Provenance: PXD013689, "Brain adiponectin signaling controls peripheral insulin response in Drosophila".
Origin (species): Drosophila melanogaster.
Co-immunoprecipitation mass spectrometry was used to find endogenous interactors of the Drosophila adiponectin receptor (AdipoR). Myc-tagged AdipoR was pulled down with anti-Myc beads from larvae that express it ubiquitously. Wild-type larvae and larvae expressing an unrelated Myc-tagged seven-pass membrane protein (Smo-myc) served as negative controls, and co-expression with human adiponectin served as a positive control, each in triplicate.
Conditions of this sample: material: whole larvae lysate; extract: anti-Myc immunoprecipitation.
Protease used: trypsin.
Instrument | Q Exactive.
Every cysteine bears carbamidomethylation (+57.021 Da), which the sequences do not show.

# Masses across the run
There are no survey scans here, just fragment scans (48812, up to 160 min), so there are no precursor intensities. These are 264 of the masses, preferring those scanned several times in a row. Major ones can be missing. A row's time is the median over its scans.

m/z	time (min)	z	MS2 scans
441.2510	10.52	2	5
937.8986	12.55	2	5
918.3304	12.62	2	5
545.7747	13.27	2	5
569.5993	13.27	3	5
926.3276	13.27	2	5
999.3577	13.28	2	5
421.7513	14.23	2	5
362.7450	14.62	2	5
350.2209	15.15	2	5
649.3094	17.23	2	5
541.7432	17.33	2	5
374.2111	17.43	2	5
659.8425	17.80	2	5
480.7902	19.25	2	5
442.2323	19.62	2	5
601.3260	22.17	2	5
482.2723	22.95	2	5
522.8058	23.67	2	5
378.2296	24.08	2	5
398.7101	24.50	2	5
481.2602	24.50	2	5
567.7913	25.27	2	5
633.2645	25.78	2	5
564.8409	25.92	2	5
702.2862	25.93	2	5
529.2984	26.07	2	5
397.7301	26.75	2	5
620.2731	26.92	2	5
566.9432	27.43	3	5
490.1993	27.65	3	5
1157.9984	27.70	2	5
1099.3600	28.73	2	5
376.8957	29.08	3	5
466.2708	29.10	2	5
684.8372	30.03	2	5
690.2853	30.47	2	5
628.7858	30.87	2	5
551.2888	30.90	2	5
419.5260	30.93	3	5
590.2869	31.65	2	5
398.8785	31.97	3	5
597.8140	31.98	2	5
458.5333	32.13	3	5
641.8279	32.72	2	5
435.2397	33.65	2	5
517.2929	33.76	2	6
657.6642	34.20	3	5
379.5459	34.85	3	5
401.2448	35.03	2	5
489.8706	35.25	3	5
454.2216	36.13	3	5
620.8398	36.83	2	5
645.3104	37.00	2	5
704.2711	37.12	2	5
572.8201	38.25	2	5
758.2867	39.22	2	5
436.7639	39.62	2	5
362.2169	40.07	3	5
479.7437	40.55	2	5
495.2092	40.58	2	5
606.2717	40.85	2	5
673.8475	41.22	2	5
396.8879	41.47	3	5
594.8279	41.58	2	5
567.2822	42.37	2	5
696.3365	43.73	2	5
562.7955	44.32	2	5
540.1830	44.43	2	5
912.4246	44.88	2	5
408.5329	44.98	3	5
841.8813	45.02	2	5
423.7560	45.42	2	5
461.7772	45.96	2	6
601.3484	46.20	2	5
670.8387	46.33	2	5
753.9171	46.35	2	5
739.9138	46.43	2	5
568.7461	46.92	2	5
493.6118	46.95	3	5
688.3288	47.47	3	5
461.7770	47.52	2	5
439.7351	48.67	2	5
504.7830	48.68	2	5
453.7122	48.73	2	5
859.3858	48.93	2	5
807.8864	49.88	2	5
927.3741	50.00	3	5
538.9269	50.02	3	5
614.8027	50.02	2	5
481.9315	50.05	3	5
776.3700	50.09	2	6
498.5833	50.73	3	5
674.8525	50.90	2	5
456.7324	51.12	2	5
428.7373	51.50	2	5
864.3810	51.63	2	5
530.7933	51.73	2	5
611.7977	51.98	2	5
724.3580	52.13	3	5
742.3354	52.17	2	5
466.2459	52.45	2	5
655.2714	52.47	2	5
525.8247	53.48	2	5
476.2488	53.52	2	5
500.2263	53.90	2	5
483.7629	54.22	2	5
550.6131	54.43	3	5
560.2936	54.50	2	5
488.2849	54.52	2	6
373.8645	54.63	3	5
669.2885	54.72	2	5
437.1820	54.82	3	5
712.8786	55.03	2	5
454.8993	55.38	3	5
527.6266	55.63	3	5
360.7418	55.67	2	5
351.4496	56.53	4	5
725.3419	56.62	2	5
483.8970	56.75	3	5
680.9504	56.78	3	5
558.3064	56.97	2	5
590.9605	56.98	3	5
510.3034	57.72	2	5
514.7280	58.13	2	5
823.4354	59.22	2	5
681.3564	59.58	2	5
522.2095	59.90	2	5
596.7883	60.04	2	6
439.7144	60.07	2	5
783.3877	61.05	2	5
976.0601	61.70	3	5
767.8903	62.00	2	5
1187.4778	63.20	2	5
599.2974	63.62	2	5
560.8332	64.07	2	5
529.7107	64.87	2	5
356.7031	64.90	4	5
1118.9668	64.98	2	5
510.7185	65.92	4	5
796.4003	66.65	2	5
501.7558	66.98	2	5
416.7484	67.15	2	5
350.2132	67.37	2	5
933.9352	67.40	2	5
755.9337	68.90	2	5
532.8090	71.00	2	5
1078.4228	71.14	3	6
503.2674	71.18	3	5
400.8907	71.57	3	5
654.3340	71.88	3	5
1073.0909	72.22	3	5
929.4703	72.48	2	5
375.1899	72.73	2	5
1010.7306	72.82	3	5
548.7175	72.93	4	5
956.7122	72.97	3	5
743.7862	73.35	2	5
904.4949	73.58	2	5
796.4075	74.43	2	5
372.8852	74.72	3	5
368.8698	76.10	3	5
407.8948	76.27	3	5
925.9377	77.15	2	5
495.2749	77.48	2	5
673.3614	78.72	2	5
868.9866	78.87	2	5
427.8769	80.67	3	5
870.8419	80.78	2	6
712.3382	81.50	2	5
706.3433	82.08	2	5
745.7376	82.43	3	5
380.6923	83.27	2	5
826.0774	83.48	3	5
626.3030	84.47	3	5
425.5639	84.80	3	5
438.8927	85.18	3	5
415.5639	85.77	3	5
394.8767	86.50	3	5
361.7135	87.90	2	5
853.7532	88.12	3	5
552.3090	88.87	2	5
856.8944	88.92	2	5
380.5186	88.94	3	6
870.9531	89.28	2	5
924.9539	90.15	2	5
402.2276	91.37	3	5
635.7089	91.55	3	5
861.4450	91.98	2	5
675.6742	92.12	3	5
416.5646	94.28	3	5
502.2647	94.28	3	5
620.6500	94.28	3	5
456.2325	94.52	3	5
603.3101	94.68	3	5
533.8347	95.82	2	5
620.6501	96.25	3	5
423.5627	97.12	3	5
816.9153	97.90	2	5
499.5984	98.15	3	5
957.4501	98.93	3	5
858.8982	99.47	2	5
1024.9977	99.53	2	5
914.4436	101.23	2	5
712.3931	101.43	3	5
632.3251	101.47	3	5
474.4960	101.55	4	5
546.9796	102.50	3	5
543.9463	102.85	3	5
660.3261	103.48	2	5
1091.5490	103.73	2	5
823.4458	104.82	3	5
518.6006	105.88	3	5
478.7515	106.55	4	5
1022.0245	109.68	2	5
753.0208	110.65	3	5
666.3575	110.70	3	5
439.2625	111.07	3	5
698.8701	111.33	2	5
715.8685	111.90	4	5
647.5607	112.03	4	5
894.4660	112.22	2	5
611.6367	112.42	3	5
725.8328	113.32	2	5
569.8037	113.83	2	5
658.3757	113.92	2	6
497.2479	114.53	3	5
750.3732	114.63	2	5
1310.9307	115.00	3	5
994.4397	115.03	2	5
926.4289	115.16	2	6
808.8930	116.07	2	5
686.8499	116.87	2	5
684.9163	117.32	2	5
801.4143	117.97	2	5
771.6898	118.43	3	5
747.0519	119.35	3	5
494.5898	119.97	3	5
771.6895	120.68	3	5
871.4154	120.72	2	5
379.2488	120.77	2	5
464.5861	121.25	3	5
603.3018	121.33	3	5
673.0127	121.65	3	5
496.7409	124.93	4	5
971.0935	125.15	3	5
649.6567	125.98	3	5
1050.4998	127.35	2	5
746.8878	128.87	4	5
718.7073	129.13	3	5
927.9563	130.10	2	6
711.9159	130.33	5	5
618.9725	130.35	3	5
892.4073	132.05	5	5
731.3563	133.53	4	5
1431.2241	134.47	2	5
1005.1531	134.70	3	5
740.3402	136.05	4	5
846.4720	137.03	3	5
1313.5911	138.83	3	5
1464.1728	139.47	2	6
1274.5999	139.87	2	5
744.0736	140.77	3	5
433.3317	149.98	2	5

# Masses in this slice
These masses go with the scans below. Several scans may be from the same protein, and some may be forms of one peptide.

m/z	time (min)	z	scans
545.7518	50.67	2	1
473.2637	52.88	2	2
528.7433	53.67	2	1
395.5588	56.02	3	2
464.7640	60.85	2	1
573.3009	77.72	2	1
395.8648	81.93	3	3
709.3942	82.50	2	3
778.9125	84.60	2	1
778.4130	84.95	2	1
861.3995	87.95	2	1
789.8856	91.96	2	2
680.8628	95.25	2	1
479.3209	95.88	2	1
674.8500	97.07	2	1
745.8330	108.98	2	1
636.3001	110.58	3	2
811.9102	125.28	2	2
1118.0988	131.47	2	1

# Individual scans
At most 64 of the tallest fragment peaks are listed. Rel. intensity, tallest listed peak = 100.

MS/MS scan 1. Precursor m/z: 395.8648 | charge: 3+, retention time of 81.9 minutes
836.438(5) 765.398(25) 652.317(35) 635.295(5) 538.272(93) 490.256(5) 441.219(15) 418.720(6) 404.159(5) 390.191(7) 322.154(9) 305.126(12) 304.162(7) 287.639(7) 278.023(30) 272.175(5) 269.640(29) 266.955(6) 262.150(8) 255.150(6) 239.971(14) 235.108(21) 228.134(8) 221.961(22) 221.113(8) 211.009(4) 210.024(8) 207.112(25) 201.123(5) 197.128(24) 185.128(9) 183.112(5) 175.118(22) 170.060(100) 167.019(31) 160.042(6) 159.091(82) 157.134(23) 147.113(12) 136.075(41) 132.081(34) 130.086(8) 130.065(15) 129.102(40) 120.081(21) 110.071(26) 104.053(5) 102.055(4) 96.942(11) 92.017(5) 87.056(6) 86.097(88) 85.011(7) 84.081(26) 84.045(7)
Fragment matches:
84.045: immonium E-H2O
86.097: immonium L/I
87.056: immonium N
102.055: immonium E
110.071: immonium H
136.075: immonium Y
157.134: internal AL-CO
159.091: immonium W
175.118: y1
185.128: internal AL
207.112: internal YA-CO
221.113: y3^2
228.134: internal LN
235.108: internal YA
269.640: y4^2
304.162: y2
322.154: a2
390.191: precursor-NH3^3
418.720: y7^2
441.219: y3
538.272: y4
652.317: y5
765.398: y6
836.438: y7
Leading candidate: WYALNPHER [confident, 99%]
Source protein: Exocyst complex component 1 (Sec3, Q9VVG4)

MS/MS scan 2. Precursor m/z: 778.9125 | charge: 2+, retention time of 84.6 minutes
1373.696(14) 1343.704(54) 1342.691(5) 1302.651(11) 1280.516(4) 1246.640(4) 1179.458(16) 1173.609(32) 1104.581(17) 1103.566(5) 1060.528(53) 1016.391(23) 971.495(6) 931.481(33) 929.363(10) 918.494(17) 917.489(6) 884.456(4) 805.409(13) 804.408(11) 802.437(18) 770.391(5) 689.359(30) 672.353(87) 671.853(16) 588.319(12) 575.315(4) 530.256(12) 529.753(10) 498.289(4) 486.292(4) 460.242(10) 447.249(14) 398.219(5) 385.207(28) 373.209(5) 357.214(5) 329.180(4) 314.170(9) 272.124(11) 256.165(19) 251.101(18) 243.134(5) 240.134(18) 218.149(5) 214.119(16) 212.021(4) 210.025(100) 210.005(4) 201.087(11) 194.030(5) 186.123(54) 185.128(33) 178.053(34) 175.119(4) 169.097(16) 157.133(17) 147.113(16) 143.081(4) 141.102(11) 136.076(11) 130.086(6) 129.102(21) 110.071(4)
Fragment matches:
129.102: y1-H2O
130.086: y1-NH3
147.113: y1
186.123: a2
214.119: b2
373.209: y3
460.242: y4
671.853: y12^2
672.353: y12^2 iso1
804.408: y7
805.409: y7 iso1
917.489: y8
918.494: y8 iso1
1103.566: y9
1342.691: y12
1343.704: y12 iso1
Leading candidate: NVPAAWLSEKSPEK isolated at M+1 [probable, 90%]
Source protein: Exocyst complex component 1 (Sec3, Q9VVG4)

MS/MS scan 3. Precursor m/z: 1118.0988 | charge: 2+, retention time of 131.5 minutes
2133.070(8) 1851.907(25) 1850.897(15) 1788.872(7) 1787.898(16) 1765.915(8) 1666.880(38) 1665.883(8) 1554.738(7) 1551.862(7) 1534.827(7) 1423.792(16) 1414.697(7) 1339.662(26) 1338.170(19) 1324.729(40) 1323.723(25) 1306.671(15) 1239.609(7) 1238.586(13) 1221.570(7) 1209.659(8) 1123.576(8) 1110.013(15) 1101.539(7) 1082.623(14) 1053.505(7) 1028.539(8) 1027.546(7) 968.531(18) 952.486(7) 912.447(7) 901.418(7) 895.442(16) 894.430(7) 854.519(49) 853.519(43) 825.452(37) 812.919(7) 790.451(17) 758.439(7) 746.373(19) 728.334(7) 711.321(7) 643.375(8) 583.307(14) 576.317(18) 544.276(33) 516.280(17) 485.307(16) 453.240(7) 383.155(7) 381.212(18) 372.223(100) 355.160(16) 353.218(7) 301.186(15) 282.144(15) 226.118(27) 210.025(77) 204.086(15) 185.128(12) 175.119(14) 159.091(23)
Fragment matches:
185.128: b2
372.223: y3
453.240: b5-H2O
485.307: y4
643.375: y6
853.519: y8
895.442: b9-NH3
968.531: y9
1323.723: y12
1665.883: y15
Leading candidate: ALANTVDQVNQLDPLSALPQK [probable, 90%]
Source protein: Short stop, isoform H (shot, A1Z9J3)

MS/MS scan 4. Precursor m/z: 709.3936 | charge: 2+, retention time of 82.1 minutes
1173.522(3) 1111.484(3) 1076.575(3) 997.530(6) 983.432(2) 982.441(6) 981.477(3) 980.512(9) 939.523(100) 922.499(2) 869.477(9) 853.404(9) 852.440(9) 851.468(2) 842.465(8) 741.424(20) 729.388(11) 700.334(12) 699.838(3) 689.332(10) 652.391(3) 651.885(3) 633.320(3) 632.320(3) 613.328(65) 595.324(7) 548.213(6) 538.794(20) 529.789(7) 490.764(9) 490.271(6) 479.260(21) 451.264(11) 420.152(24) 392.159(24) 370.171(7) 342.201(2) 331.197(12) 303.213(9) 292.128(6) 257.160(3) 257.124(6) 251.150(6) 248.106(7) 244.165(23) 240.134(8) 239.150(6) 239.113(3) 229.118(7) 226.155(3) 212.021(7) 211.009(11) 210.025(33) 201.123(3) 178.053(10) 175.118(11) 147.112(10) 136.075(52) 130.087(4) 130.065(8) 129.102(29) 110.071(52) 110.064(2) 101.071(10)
Fragment matches:
110.071: immonium H
175.118: y1
201.123: a2
229.118: b2
251.150: internal LH
303.213: y2
342.201: b3
451.264: a4
479.260: b4
529.789: y9-H2O^2
538.794: y9^2
613.328: b11-H2O^2
729.388: y6
842.465: y7
922.499: y8-NH3
939.523: y8
1076.575: y9
Leading candidate: DLLHPLPAEEKR [confident, 99%]
Source protein: 40S ribosomal protein S27 (RpS27, Q9VBU9)

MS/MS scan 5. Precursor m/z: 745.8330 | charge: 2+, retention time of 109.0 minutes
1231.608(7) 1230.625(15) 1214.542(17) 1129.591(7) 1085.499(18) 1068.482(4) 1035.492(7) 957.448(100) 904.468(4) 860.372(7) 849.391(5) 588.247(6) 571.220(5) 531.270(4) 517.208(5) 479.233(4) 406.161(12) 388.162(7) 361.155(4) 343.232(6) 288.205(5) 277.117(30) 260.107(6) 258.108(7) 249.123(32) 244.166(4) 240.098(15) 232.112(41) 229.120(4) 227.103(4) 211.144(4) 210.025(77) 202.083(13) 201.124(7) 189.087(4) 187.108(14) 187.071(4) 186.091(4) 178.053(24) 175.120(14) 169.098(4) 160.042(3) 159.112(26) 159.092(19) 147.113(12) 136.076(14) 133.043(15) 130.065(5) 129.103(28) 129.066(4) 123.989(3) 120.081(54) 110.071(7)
Fragment matches:
120.081: immonium F
136.076: immonium Y
175.120: y1
240.098: internal EQ-H2O
249.123: a2
258.108: internal EQ
277.117: b2
288.205: y2
406.161: b3
479.233: y7^2
957.448: y7
1068.482: y8-NH3
1085.499: y8
1214.542: y9
Leading candidate: FEEQPDYMYLR [confident, 99%]
Source protein: Casein kinase I isoform alpha (CkIalpha, P54367)

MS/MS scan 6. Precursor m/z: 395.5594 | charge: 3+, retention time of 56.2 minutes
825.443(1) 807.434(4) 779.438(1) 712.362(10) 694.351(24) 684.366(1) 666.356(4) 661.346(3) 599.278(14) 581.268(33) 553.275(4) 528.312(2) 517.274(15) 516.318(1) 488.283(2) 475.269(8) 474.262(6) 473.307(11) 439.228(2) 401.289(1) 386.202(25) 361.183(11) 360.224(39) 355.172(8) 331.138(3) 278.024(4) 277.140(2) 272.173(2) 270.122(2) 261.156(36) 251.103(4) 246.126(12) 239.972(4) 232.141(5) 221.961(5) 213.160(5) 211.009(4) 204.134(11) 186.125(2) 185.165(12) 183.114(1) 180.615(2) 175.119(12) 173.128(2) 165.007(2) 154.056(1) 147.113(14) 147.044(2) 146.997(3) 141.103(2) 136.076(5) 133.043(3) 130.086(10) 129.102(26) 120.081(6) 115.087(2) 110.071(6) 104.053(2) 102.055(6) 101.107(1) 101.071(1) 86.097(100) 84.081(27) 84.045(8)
Fragment matches:
84.045: immonium E-H2O
84.081: immonium K-NH3
86.097: immonium L/I
101.107: immonium K
102.055: a1
129.102: y1-H2O
130.086: y1-NH3
147.113: y1
180.615: y4^2
185.165: internal IV-CO
186.125: y2-H2O
204.134: y2
213.160: internal IV
261.156: y3
355.172: b3-H2O
360.224: y4
473.307: y5
528.312: y10^2
581.268: b5-H2O
599.278: b5
684.366: a6
694.351: b6-H2O
712.362: b6
807.434: b7-H2O
825.443: b7
Leading candidate: ESRPEIIVGGK [confident, 99%]
Source protein: Casein kinase I isoform alpha (CkIalpha, P54367)

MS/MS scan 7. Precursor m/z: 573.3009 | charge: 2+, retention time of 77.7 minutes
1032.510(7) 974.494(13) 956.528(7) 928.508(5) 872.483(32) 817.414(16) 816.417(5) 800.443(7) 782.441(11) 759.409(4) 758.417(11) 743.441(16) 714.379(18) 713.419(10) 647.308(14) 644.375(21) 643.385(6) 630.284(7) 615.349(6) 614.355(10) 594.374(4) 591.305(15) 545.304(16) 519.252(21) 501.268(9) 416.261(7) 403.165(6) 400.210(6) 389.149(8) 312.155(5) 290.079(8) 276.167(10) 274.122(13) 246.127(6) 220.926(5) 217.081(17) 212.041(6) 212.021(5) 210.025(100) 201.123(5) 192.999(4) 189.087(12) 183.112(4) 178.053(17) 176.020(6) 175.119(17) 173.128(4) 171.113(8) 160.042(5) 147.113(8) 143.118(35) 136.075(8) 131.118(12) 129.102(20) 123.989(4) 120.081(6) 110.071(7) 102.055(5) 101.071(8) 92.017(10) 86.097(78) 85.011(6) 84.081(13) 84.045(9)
Fragment matches:
84.045: immonium E-H2O
86.097: immonium L/I
102.055: immonium E
175.119: y1
246.127: a2
274.122: b2
389.149: internal CEV
403.165: b3
545.304: y5
644.375: y6
743.441: y7
872.483: y8
1032.510: y9
Leading candidate: ICEVVAEVAR [confident, 99%]
Source protein: FI07923p (Karybeta3, Q9VN44)

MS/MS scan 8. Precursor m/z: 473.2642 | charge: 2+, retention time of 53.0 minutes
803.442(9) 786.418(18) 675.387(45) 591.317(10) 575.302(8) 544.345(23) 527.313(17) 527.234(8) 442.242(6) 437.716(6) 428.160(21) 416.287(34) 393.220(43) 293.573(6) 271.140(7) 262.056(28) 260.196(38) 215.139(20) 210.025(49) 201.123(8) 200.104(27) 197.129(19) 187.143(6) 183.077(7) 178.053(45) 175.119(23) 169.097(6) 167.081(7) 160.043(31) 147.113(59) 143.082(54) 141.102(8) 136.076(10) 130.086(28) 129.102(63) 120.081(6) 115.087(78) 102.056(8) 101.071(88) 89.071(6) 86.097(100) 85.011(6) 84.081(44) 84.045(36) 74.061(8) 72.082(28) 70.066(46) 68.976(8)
Fragment matches:
72.082: immonium V
84.045: immonium Q-NH3
84.081: immonium K-NH3
86.097: immonium L/I
101.071: immonium Q
115.087: a2
129.102: y1-H2O
130.086: y1-NH3
143.082: b2
147.113: y1
200.104: internal AQ
260.196: y2
271.140: b3
416.287: y4
527.313: y5-NH3
544.345: y5
675.387: y6
786.418: y7-NH3
803.442: y7
Leading candidate: AAQMQGVLK [confident, 99%]
Source protein: Short stop, isoform H (shot, A1Z9J3)

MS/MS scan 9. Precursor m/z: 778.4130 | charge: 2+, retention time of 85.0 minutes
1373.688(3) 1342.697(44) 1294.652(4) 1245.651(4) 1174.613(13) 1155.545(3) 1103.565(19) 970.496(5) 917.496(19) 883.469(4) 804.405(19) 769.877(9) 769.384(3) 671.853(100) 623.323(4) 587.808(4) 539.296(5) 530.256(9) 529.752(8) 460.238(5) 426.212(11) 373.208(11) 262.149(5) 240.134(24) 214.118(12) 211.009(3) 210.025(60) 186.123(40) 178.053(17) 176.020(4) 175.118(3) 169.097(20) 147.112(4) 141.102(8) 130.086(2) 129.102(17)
Fragment matches:
129.102: y1-H2O
130.086: y1-NH3
141.102: internal PA-CO
147.112: y1
169.097: internal PA
186.123: a2
214.118: b2
240.134: internal PAA
373.208: y3
426.212: internal PAAW
460.238: y4
539.296: internal PAAWL
587.808: y10^2
623.323: y11^2
671.853: y12^2
804.405: y7
917.496: y8
1103.565: y9
1174.613: y10
1245.651: y11
1342.697: y12
Leading candidate: NVPAAWLSEKSPEK [confident, 99%]
Source protein: Exocyst complex component 1 (Sec3, Q9VVG4)

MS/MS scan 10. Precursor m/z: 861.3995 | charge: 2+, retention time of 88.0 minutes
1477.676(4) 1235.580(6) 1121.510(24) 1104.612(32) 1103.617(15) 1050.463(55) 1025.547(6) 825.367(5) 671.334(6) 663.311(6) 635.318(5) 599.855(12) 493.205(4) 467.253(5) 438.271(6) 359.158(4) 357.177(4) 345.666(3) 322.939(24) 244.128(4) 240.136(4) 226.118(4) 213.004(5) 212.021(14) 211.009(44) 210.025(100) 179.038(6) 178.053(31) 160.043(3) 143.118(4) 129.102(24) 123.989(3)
Fragment matches:
226.118: b2-H2O
244.128: b2
357.177: internal DQL
359.158: b3
671.334: b6
825.367: y6
1050.463: y8
1121.510: y9
1477.676: y12
Leading candidate: DKDQLAPQFEDCVR isolated at M+1 [likely, 80%]
Source protein: Short stop, isoform H (shot, A1Z9J3), if the peptide is right

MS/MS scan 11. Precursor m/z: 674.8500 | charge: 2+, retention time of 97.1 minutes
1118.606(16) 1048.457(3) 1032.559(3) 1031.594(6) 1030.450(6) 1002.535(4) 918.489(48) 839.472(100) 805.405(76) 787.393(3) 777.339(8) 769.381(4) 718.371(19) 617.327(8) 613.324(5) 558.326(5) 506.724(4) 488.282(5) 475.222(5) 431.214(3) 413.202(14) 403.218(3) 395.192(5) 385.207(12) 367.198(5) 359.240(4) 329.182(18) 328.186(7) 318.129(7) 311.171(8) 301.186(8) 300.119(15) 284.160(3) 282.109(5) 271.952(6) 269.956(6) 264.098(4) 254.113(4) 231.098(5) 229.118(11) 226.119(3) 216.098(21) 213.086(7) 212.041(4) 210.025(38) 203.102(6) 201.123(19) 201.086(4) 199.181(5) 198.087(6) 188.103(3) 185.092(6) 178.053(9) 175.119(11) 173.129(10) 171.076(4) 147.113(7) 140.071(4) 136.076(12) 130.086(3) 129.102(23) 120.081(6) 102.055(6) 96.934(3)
Fragment matches:
102.055: a1
175.119: y1
203.102: a2
213.086: b2-H2O
231.098: b2
300.119: b3-H2O
318.129: b3
359.240: y3
403.218: a4
413.202: b4-H2O
431.214: b4
488.282: y4
613.324: b6-H2O
617.327: y5
718.371: y6
787.393: y7-H2O
805.405: y7
918.489: y8
1118.606: y10
Leading candidate: ETSLLSTEELAR [confident, 99%]
Source protein: Short stop, isoform H (shot, A1Z9J3)

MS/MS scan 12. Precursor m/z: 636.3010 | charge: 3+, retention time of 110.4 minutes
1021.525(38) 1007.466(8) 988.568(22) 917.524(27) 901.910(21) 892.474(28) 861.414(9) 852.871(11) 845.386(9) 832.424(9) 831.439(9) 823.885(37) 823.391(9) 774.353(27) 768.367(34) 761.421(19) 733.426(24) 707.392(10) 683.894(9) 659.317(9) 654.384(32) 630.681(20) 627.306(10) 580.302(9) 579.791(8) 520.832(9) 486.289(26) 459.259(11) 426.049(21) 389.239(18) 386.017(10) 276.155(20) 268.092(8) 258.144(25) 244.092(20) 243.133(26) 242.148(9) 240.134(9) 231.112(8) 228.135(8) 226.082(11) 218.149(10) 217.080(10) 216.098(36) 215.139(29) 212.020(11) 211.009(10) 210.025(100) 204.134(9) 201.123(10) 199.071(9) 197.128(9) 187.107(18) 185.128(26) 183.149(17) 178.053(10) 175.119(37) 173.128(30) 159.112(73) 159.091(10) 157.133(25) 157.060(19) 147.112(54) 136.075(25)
Fragment matches:
147.112: y1
216.098: a2
226.082: b2-H2O
244.092: b2
258.144: y2-H2O
276.155: y2
389.239: y3
579.791: y9^2
768.367: y12^2
823.391: y13-H2O^2
823.885: y13-NH3^2
892.474: y7
1021.525: y8
Leading candidate: NEQFETHEFDLQLEK [confident, 99%]
Source protein: Exocyst complex component 1 (Sec3, Q9VVG4)

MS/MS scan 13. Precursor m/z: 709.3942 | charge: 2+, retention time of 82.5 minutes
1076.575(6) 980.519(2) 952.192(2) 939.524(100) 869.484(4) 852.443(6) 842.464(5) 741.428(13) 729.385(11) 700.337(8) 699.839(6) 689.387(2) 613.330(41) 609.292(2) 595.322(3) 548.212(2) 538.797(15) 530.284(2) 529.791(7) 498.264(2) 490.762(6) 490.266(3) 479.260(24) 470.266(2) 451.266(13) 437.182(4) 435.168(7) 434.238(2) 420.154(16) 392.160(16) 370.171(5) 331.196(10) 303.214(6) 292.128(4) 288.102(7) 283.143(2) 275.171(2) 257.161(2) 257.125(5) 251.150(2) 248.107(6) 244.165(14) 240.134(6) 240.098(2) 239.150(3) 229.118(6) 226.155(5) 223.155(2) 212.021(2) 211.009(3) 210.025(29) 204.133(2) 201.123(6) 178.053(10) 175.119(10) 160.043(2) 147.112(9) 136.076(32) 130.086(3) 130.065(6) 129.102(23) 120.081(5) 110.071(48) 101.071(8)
Same precursor as scan 4 and at about the same time. Shared peaks include scan 4's b4, y1, y2, y6, y7, y8, y9 and y9^2.
Fragment matches:
110.071: immonium H
175.119: y1
201.123: a2
223.155: internal LH-CO
229.118: b2
251.150: internal LH
303.214: y2
451.266: a4
470.266: y8^2
479.260: b4
529.791: y9-H2O^2
530.284: y9-NH3^2
538.797: y9^2
613.330: b11-H2O^2
689.387: b6
729.385: y6
842.464: y7
939.524: y8
1076.575: y9
Leading candidate: DLLHPLPAEEKR [confident, 99%]
Source protein: 40S ribosomal protein S27 (RpS27, Q9VBU9)

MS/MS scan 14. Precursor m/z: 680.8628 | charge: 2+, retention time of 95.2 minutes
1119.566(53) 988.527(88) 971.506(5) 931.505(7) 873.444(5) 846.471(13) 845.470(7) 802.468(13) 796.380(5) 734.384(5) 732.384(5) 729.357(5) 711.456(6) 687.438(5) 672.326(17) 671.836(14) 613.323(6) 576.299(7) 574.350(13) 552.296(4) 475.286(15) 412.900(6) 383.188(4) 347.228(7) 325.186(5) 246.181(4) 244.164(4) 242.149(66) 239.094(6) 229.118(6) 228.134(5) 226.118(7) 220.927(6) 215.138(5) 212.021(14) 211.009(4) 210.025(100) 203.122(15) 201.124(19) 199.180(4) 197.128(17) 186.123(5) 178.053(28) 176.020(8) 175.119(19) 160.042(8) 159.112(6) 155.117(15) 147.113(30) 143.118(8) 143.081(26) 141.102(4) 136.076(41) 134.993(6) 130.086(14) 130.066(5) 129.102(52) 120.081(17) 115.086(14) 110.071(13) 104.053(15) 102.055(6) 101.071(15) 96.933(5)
Fragment matches:
101.071: immonium Q
102.055: immonium E
104.053: immonium M
115.086: a2
129.102: y1-H2O
130.086: y1-NH3
143.081: b2
147.113: y1
242.149: b3
246.181: y2
347.228: y3
475.286: y4
574.350: y5
687.438: y6
802.468: y7
931.505: y8
971.506: y9-NH3
988.527: y9
1119.566: y10
Leading candidate: AAVMGEDIVQTVK [confident, 99%]
Source protein: LD30467p (M1BP, Q9VHM3)

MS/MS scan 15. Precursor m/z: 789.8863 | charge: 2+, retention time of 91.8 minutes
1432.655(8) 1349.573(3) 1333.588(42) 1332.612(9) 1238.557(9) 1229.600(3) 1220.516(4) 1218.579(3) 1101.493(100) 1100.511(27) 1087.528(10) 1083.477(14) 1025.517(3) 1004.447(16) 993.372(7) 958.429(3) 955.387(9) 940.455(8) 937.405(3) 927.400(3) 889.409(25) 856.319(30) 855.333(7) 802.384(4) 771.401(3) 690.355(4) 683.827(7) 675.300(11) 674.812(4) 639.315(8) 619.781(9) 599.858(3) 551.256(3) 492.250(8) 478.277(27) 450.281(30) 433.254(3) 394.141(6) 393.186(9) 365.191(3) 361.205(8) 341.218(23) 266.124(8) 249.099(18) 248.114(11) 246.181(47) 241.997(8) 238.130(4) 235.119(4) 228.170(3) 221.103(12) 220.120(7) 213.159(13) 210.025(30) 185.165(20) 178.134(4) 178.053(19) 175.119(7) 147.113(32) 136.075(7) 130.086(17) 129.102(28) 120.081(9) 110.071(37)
Fragment matches:
110.071: immonium H
120.081: immonium F
129.102: y1-H2O
130.086: y1-NH3
136.075: immonium Y
147.113: y1
185.165: a2
213.159: b2
228.170: y2-H2O
235.119: internal HP
238.130: internal QH-CO
246.181: y2
266.124: internal QH
341.218: b3
361.205: y3
365.191: internal VQH
393.186: y6-NH3^2
394.141: internal FMD
450.281: a4
478.277: b4
492.250: y4
551.256: y9^2
619.781: y10^2
639.315: y5
674.812: y11-H2O^2
675.300: y11-NH3^2
690.355: b6
802.384: y6
889.409: y7
940.455: b8
1004.447: y8
1083.477: y9-H2O
1087.528: b9
1101.493: y9
1218.579: b10
1220.516: y10-H2O
1238.557: y10
1333.588: b11
1349.573: y11-NH3
1432.655: b12
Leading candidate: LVQHPN(+0.98)SYFMDVK [confident, 99%]
Source protein: 40S ribosomal protein S27 (RpS27, Q9VBU9)

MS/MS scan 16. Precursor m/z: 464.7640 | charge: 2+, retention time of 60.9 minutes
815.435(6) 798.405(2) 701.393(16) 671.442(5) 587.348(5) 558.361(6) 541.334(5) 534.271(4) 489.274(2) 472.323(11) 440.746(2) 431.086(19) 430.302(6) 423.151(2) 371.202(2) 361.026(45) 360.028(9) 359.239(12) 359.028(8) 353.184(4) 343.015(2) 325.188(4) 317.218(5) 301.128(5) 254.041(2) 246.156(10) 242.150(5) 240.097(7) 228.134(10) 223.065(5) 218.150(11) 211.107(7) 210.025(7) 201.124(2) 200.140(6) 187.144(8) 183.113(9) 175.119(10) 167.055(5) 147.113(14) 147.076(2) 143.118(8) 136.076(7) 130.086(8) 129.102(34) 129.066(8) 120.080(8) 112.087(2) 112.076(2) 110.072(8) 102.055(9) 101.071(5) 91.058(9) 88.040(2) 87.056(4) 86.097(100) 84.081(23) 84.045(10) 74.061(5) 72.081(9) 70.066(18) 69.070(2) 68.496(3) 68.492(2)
Fragment matches:
86.097: immonium L/I
87.056: immonium N
88.040: immonium D
112.087: immonium R-NH3
175.119: y1
200.140: a2
211.107: b2-NH3
228.134: b2
246.156: y2
359.239: y3
472.323: y4
587.348: y5
701.393: y6
798.405: y7-NH3
815.435: y7
Leading candidate: LNNDLIAR [confident, 99%]
Source protein: Short stop, isoform H (shot, A1Z9J3)

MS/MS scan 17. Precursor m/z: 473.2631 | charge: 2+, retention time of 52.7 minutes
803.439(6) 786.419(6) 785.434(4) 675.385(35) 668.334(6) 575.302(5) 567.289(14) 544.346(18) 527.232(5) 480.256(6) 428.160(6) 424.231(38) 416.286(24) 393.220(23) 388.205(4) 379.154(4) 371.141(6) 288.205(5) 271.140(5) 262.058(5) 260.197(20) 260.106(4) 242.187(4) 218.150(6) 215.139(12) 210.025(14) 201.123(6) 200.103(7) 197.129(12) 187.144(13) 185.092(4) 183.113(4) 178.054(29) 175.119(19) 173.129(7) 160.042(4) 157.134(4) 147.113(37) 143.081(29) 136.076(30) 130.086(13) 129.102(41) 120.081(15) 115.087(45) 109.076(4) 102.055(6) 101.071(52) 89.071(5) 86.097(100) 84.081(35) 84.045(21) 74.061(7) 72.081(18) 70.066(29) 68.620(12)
Same precursor as scan 8 and at about the same time. The peaks in common include scan 8's b2, b3, y1, y2, y4, y5, y6 and y7.
Fragment matches:
72.081: immonium V
84.045: immonium Q-NH3
84.081: immonium K-NH3
86.097: immonium L/I
101.071: immonium Q
115.087: a2
129.102: y1-H2O
130.086: y1-NH3
143.081: b2
147.113: y1
242.187: y2-H2O
260.197: y2
271.140: b3
416.286: y4
544.346: y5
675.385: y6
786.419: y7-NH3
803.439: y7
Leading candidate: AAQMQGVLK [confident, 99%]
Source protein: Short stop, isoform H (shot, A1Z9J3)

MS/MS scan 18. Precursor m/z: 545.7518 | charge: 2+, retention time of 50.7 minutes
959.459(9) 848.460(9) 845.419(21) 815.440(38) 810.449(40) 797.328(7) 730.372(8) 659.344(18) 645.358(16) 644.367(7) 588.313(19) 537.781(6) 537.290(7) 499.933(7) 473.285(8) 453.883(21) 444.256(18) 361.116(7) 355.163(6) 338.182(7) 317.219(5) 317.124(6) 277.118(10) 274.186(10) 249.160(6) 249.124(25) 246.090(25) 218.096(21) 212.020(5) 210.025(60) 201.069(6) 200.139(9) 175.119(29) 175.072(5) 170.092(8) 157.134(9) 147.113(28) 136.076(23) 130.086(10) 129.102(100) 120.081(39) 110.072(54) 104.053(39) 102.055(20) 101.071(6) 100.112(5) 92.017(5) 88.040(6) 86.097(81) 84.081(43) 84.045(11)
Fragment matches:
84.045: immonium Q-NH3
86.097: immonium L/I
88.040: immonium D
101.071: immonium Q
104.053: immonium M
175.119: y1
218.096: a2
246.090: b2
361.116: b3
473.285: y4
588.313: y5
659.344: y6
730.372: y7
845.419: y8
959.459: y9
Leading candidate: MNDAADQLGR [confident, 99%]
Source protein: Short stop, isoform H (shot, A1Z9J3)

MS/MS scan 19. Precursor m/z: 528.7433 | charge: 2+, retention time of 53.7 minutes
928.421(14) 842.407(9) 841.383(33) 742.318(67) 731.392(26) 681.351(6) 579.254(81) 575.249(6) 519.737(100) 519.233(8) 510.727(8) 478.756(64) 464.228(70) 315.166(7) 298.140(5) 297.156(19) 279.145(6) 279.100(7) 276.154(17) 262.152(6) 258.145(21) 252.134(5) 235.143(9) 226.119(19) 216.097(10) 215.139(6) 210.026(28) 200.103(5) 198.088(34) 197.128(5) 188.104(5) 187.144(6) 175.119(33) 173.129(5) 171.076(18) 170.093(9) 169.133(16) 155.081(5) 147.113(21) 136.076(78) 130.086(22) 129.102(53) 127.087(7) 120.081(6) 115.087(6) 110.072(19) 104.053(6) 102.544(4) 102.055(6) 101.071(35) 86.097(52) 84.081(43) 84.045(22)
Fragment matches:
84.045: immonium Q-NH3
101.071: a1
104.053: immonium M
136.076: immonium Y
175.119: y1
188.104: a2
198.088: b2-H2O
216.097: b2
297.156: b3-H2O
298.140: b3-NH3
315.166: b3
464.228: y4
519.737: precursor-H2O^2
575.249: b5-H2O
579.254: y5
742.318: y6
841.383: y7
928.421: y8
Leading candidate: QSVYDGTMR [confident, 99%]
Source protein: Short stop, isoform H (shot, A1Z9J3)

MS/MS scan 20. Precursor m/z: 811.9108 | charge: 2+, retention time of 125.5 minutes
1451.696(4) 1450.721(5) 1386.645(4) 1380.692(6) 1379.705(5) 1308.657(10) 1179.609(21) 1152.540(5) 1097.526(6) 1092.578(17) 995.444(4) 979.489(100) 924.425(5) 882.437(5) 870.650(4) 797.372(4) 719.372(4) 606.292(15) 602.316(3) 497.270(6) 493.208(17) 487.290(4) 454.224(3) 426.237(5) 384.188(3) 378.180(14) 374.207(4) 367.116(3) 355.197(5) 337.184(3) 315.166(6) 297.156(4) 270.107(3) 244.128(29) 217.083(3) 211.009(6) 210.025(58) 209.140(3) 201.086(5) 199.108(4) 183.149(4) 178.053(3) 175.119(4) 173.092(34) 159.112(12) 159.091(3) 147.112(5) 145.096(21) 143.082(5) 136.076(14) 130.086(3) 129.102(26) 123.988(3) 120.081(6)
Fragment matches:
129.102: y1-H2O
130.086: y1-NH3
136.076: immonium Y
143.082: internal AA
145.096: a2
147.112: y1
173.092: b2
201.086: internal AE
217.083: internal ES
244.128: b3
297.156: b4-H2O
315.166: b4
374.207: internal LPY
378.180: y3
487.290: internal LPYL
493.208: y4
602.316: internal PYLLD
606.292: y5
719.372: y6
882.437: y7
979.489: y8
1092.578: y9
1179.609: y10
1308.657: y11
1450.721: y13
Leading candidate: TAAAESLPYLLDCAK [confident, 99%]
Source protein: FI07923p (Karybeta3, Q9VN44)

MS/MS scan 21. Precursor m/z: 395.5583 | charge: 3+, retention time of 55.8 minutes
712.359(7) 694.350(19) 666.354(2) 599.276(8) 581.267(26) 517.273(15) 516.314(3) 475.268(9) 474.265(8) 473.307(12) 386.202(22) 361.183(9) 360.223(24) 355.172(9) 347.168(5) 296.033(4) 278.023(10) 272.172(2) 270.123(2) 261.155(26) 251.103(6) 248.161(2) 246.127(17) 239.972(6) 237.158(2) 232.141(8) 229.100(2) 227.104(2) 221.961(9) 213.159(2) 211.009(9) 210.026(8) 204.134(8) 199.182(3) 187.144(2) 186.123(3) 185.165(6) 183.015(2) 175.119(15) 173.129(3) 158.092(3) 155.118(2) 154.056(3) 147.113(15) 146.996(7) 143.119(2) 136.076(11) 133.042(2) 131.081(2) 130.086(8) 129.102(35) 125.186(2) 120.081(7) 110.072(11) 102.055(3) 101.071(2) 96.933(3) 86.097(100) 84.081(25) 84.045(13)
The same precursor as scan 6 and at about the same time. The peaks in common include that scan's b5, b6, y1, y2, y3, y4 and y5.
Fragment matches:
84.045: immonium E-H2O
84.081: immonium K-NH3
86.097: immonium L/I
102.055: a1
129.102: y1-H2O
130.086: y1-NH3
131.081: y3^2
147.113: y1
185.165: internal IV-CO
186.123: y2-H2O
204.134: y2
213.159: internal IV
227.104: internal PE
237.158: y5^2
261.155: y3
355.172: b3-H2O
360.223: y4
473.307: y5
581.267: b5-H2O
599.276: b5
694.350: b6-H2O
712.359: b6
Leading candidate: ESRPEIIVGGK [confident, 99%]
Source protein: Casein kinase I isoform alpha (CkIalpha, P54367)

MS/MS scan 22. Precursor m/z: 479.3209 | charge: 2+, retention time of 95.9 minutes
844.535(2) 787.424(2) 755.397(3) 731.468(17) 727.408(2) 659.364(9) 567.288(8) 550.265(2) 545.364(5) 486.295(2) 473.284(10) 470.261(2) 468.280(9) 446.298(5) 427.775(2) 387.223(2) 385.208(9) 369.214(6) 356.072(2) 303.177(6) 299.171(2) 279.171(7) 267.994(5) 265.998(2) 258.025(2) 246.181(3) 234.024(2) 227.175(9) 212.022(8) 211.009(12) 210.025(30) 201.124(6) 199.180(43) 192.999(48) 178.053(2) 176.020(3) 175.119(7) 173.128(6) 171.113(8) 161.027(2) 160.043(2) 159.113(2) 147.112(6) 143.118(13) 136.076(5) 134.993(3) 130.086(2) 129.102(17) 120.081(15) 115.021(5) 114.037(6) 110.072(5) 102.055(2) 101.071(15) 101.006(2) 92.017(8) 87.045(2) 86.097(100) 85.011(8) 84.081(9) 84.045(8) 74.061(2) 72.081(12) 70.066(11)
Fragment matches:
72.081: immonium V
74.061: immonium T
84.081: immonium K-NH3
86.097: immonium L/I
129.102: y1-H2O
130.086: y1-NH3
147.112: y1
199.180: a2
227.175: b2
246.181: y2
387.223: internal SVVT
446.298: y4
545.364: y5
731.468: y7
Leading candidate: LLSVVTVVK [confident, 99%]
Source protein: Exocyst complex component 1 (Sec3, Q9VVG4)

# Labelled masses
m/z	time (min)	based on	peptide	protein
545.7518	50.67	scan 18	MNDAADQLGR	shot
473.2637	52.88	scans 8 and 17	AAQMQGVLK	shot
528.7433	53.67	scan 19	QSVYDGTMR	shot
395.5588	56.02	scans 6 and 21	ESRPEIIVGGK	CkIalpha
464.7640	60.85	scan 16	LNNDLIAR	shot
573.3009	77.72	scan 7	ICEVVAEVAR	Karybeta3
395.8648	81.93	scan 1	WYALNPHER	Sec3
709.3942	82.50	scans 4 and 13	DLLHPLPAEEKR	RpS27
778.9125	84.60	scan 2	NVPAAWLSEKSPEK isolated at M+1	Sec3
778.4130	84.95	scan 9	NVPAAWLSEKSPEK	Sec3
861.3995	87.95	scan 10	DKDQLAPQFEDCVR isolated at M+1 (uncertain)	shot, if the peptide is right
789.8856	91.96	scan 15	LVQHPN(+0.98)SYFMDVK	RpS27
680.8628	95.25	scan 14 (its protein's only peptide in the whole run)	AAVMGEDIVQTVK	M1BP (rests on one peptide)
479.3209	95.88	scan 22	LLSVVTVVK	Sec3
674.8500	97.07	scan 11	ETSLLSTEELAR	shot
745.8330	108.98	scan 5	FEEQPDYMYLR	CkIalpha
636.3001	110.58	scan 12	NEQFETHEFDLQLEK	Sec3
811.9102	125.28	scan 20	TAAAESLPYLLDCAK	Karybeta3
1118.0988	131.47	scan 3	ALANTVDQVNQLDPLSALPQK	shot

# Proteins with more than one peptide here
- Scans 1, 2, 9, 12 and 22: 4 peptides of Exocyst complex component 1 (Sec3, Q9VVG4). These scans cover residues 26-34, 88-102, 106-114 and 138-151 of its 889 residues.
- Scans 3, 8, 11, 16, 17, 18 and 19: 6 peptides of Short stop, isoform H (shot, A1Z9J3). These scans cover residues 1204-1213, 5441-5452, 6206-6213, 7212-7232, 7914-7922 and 8023-8031 of its 8805 residues. Scan 10 may belong here too.
- Scans 4, 13 and 15: 2 peptides of 40S ribosomal protein S27 (RpS27, Q9VBU9). These scans cover residues 6-17 and 24-36 of its 84 residues.
- Scans 5, 6 and 21: 2 peptides of Casein kinase I isoform alpha (CkIalpha, P54367). These scans cover residues 9-19 and 271-281 of its 337 residues.
- Scans 7 and 20: 2 peptides of FI07923p (Karybeta3, Q9VN44). These scans cover residues 106-115 and 722-736 of its 1105 residues.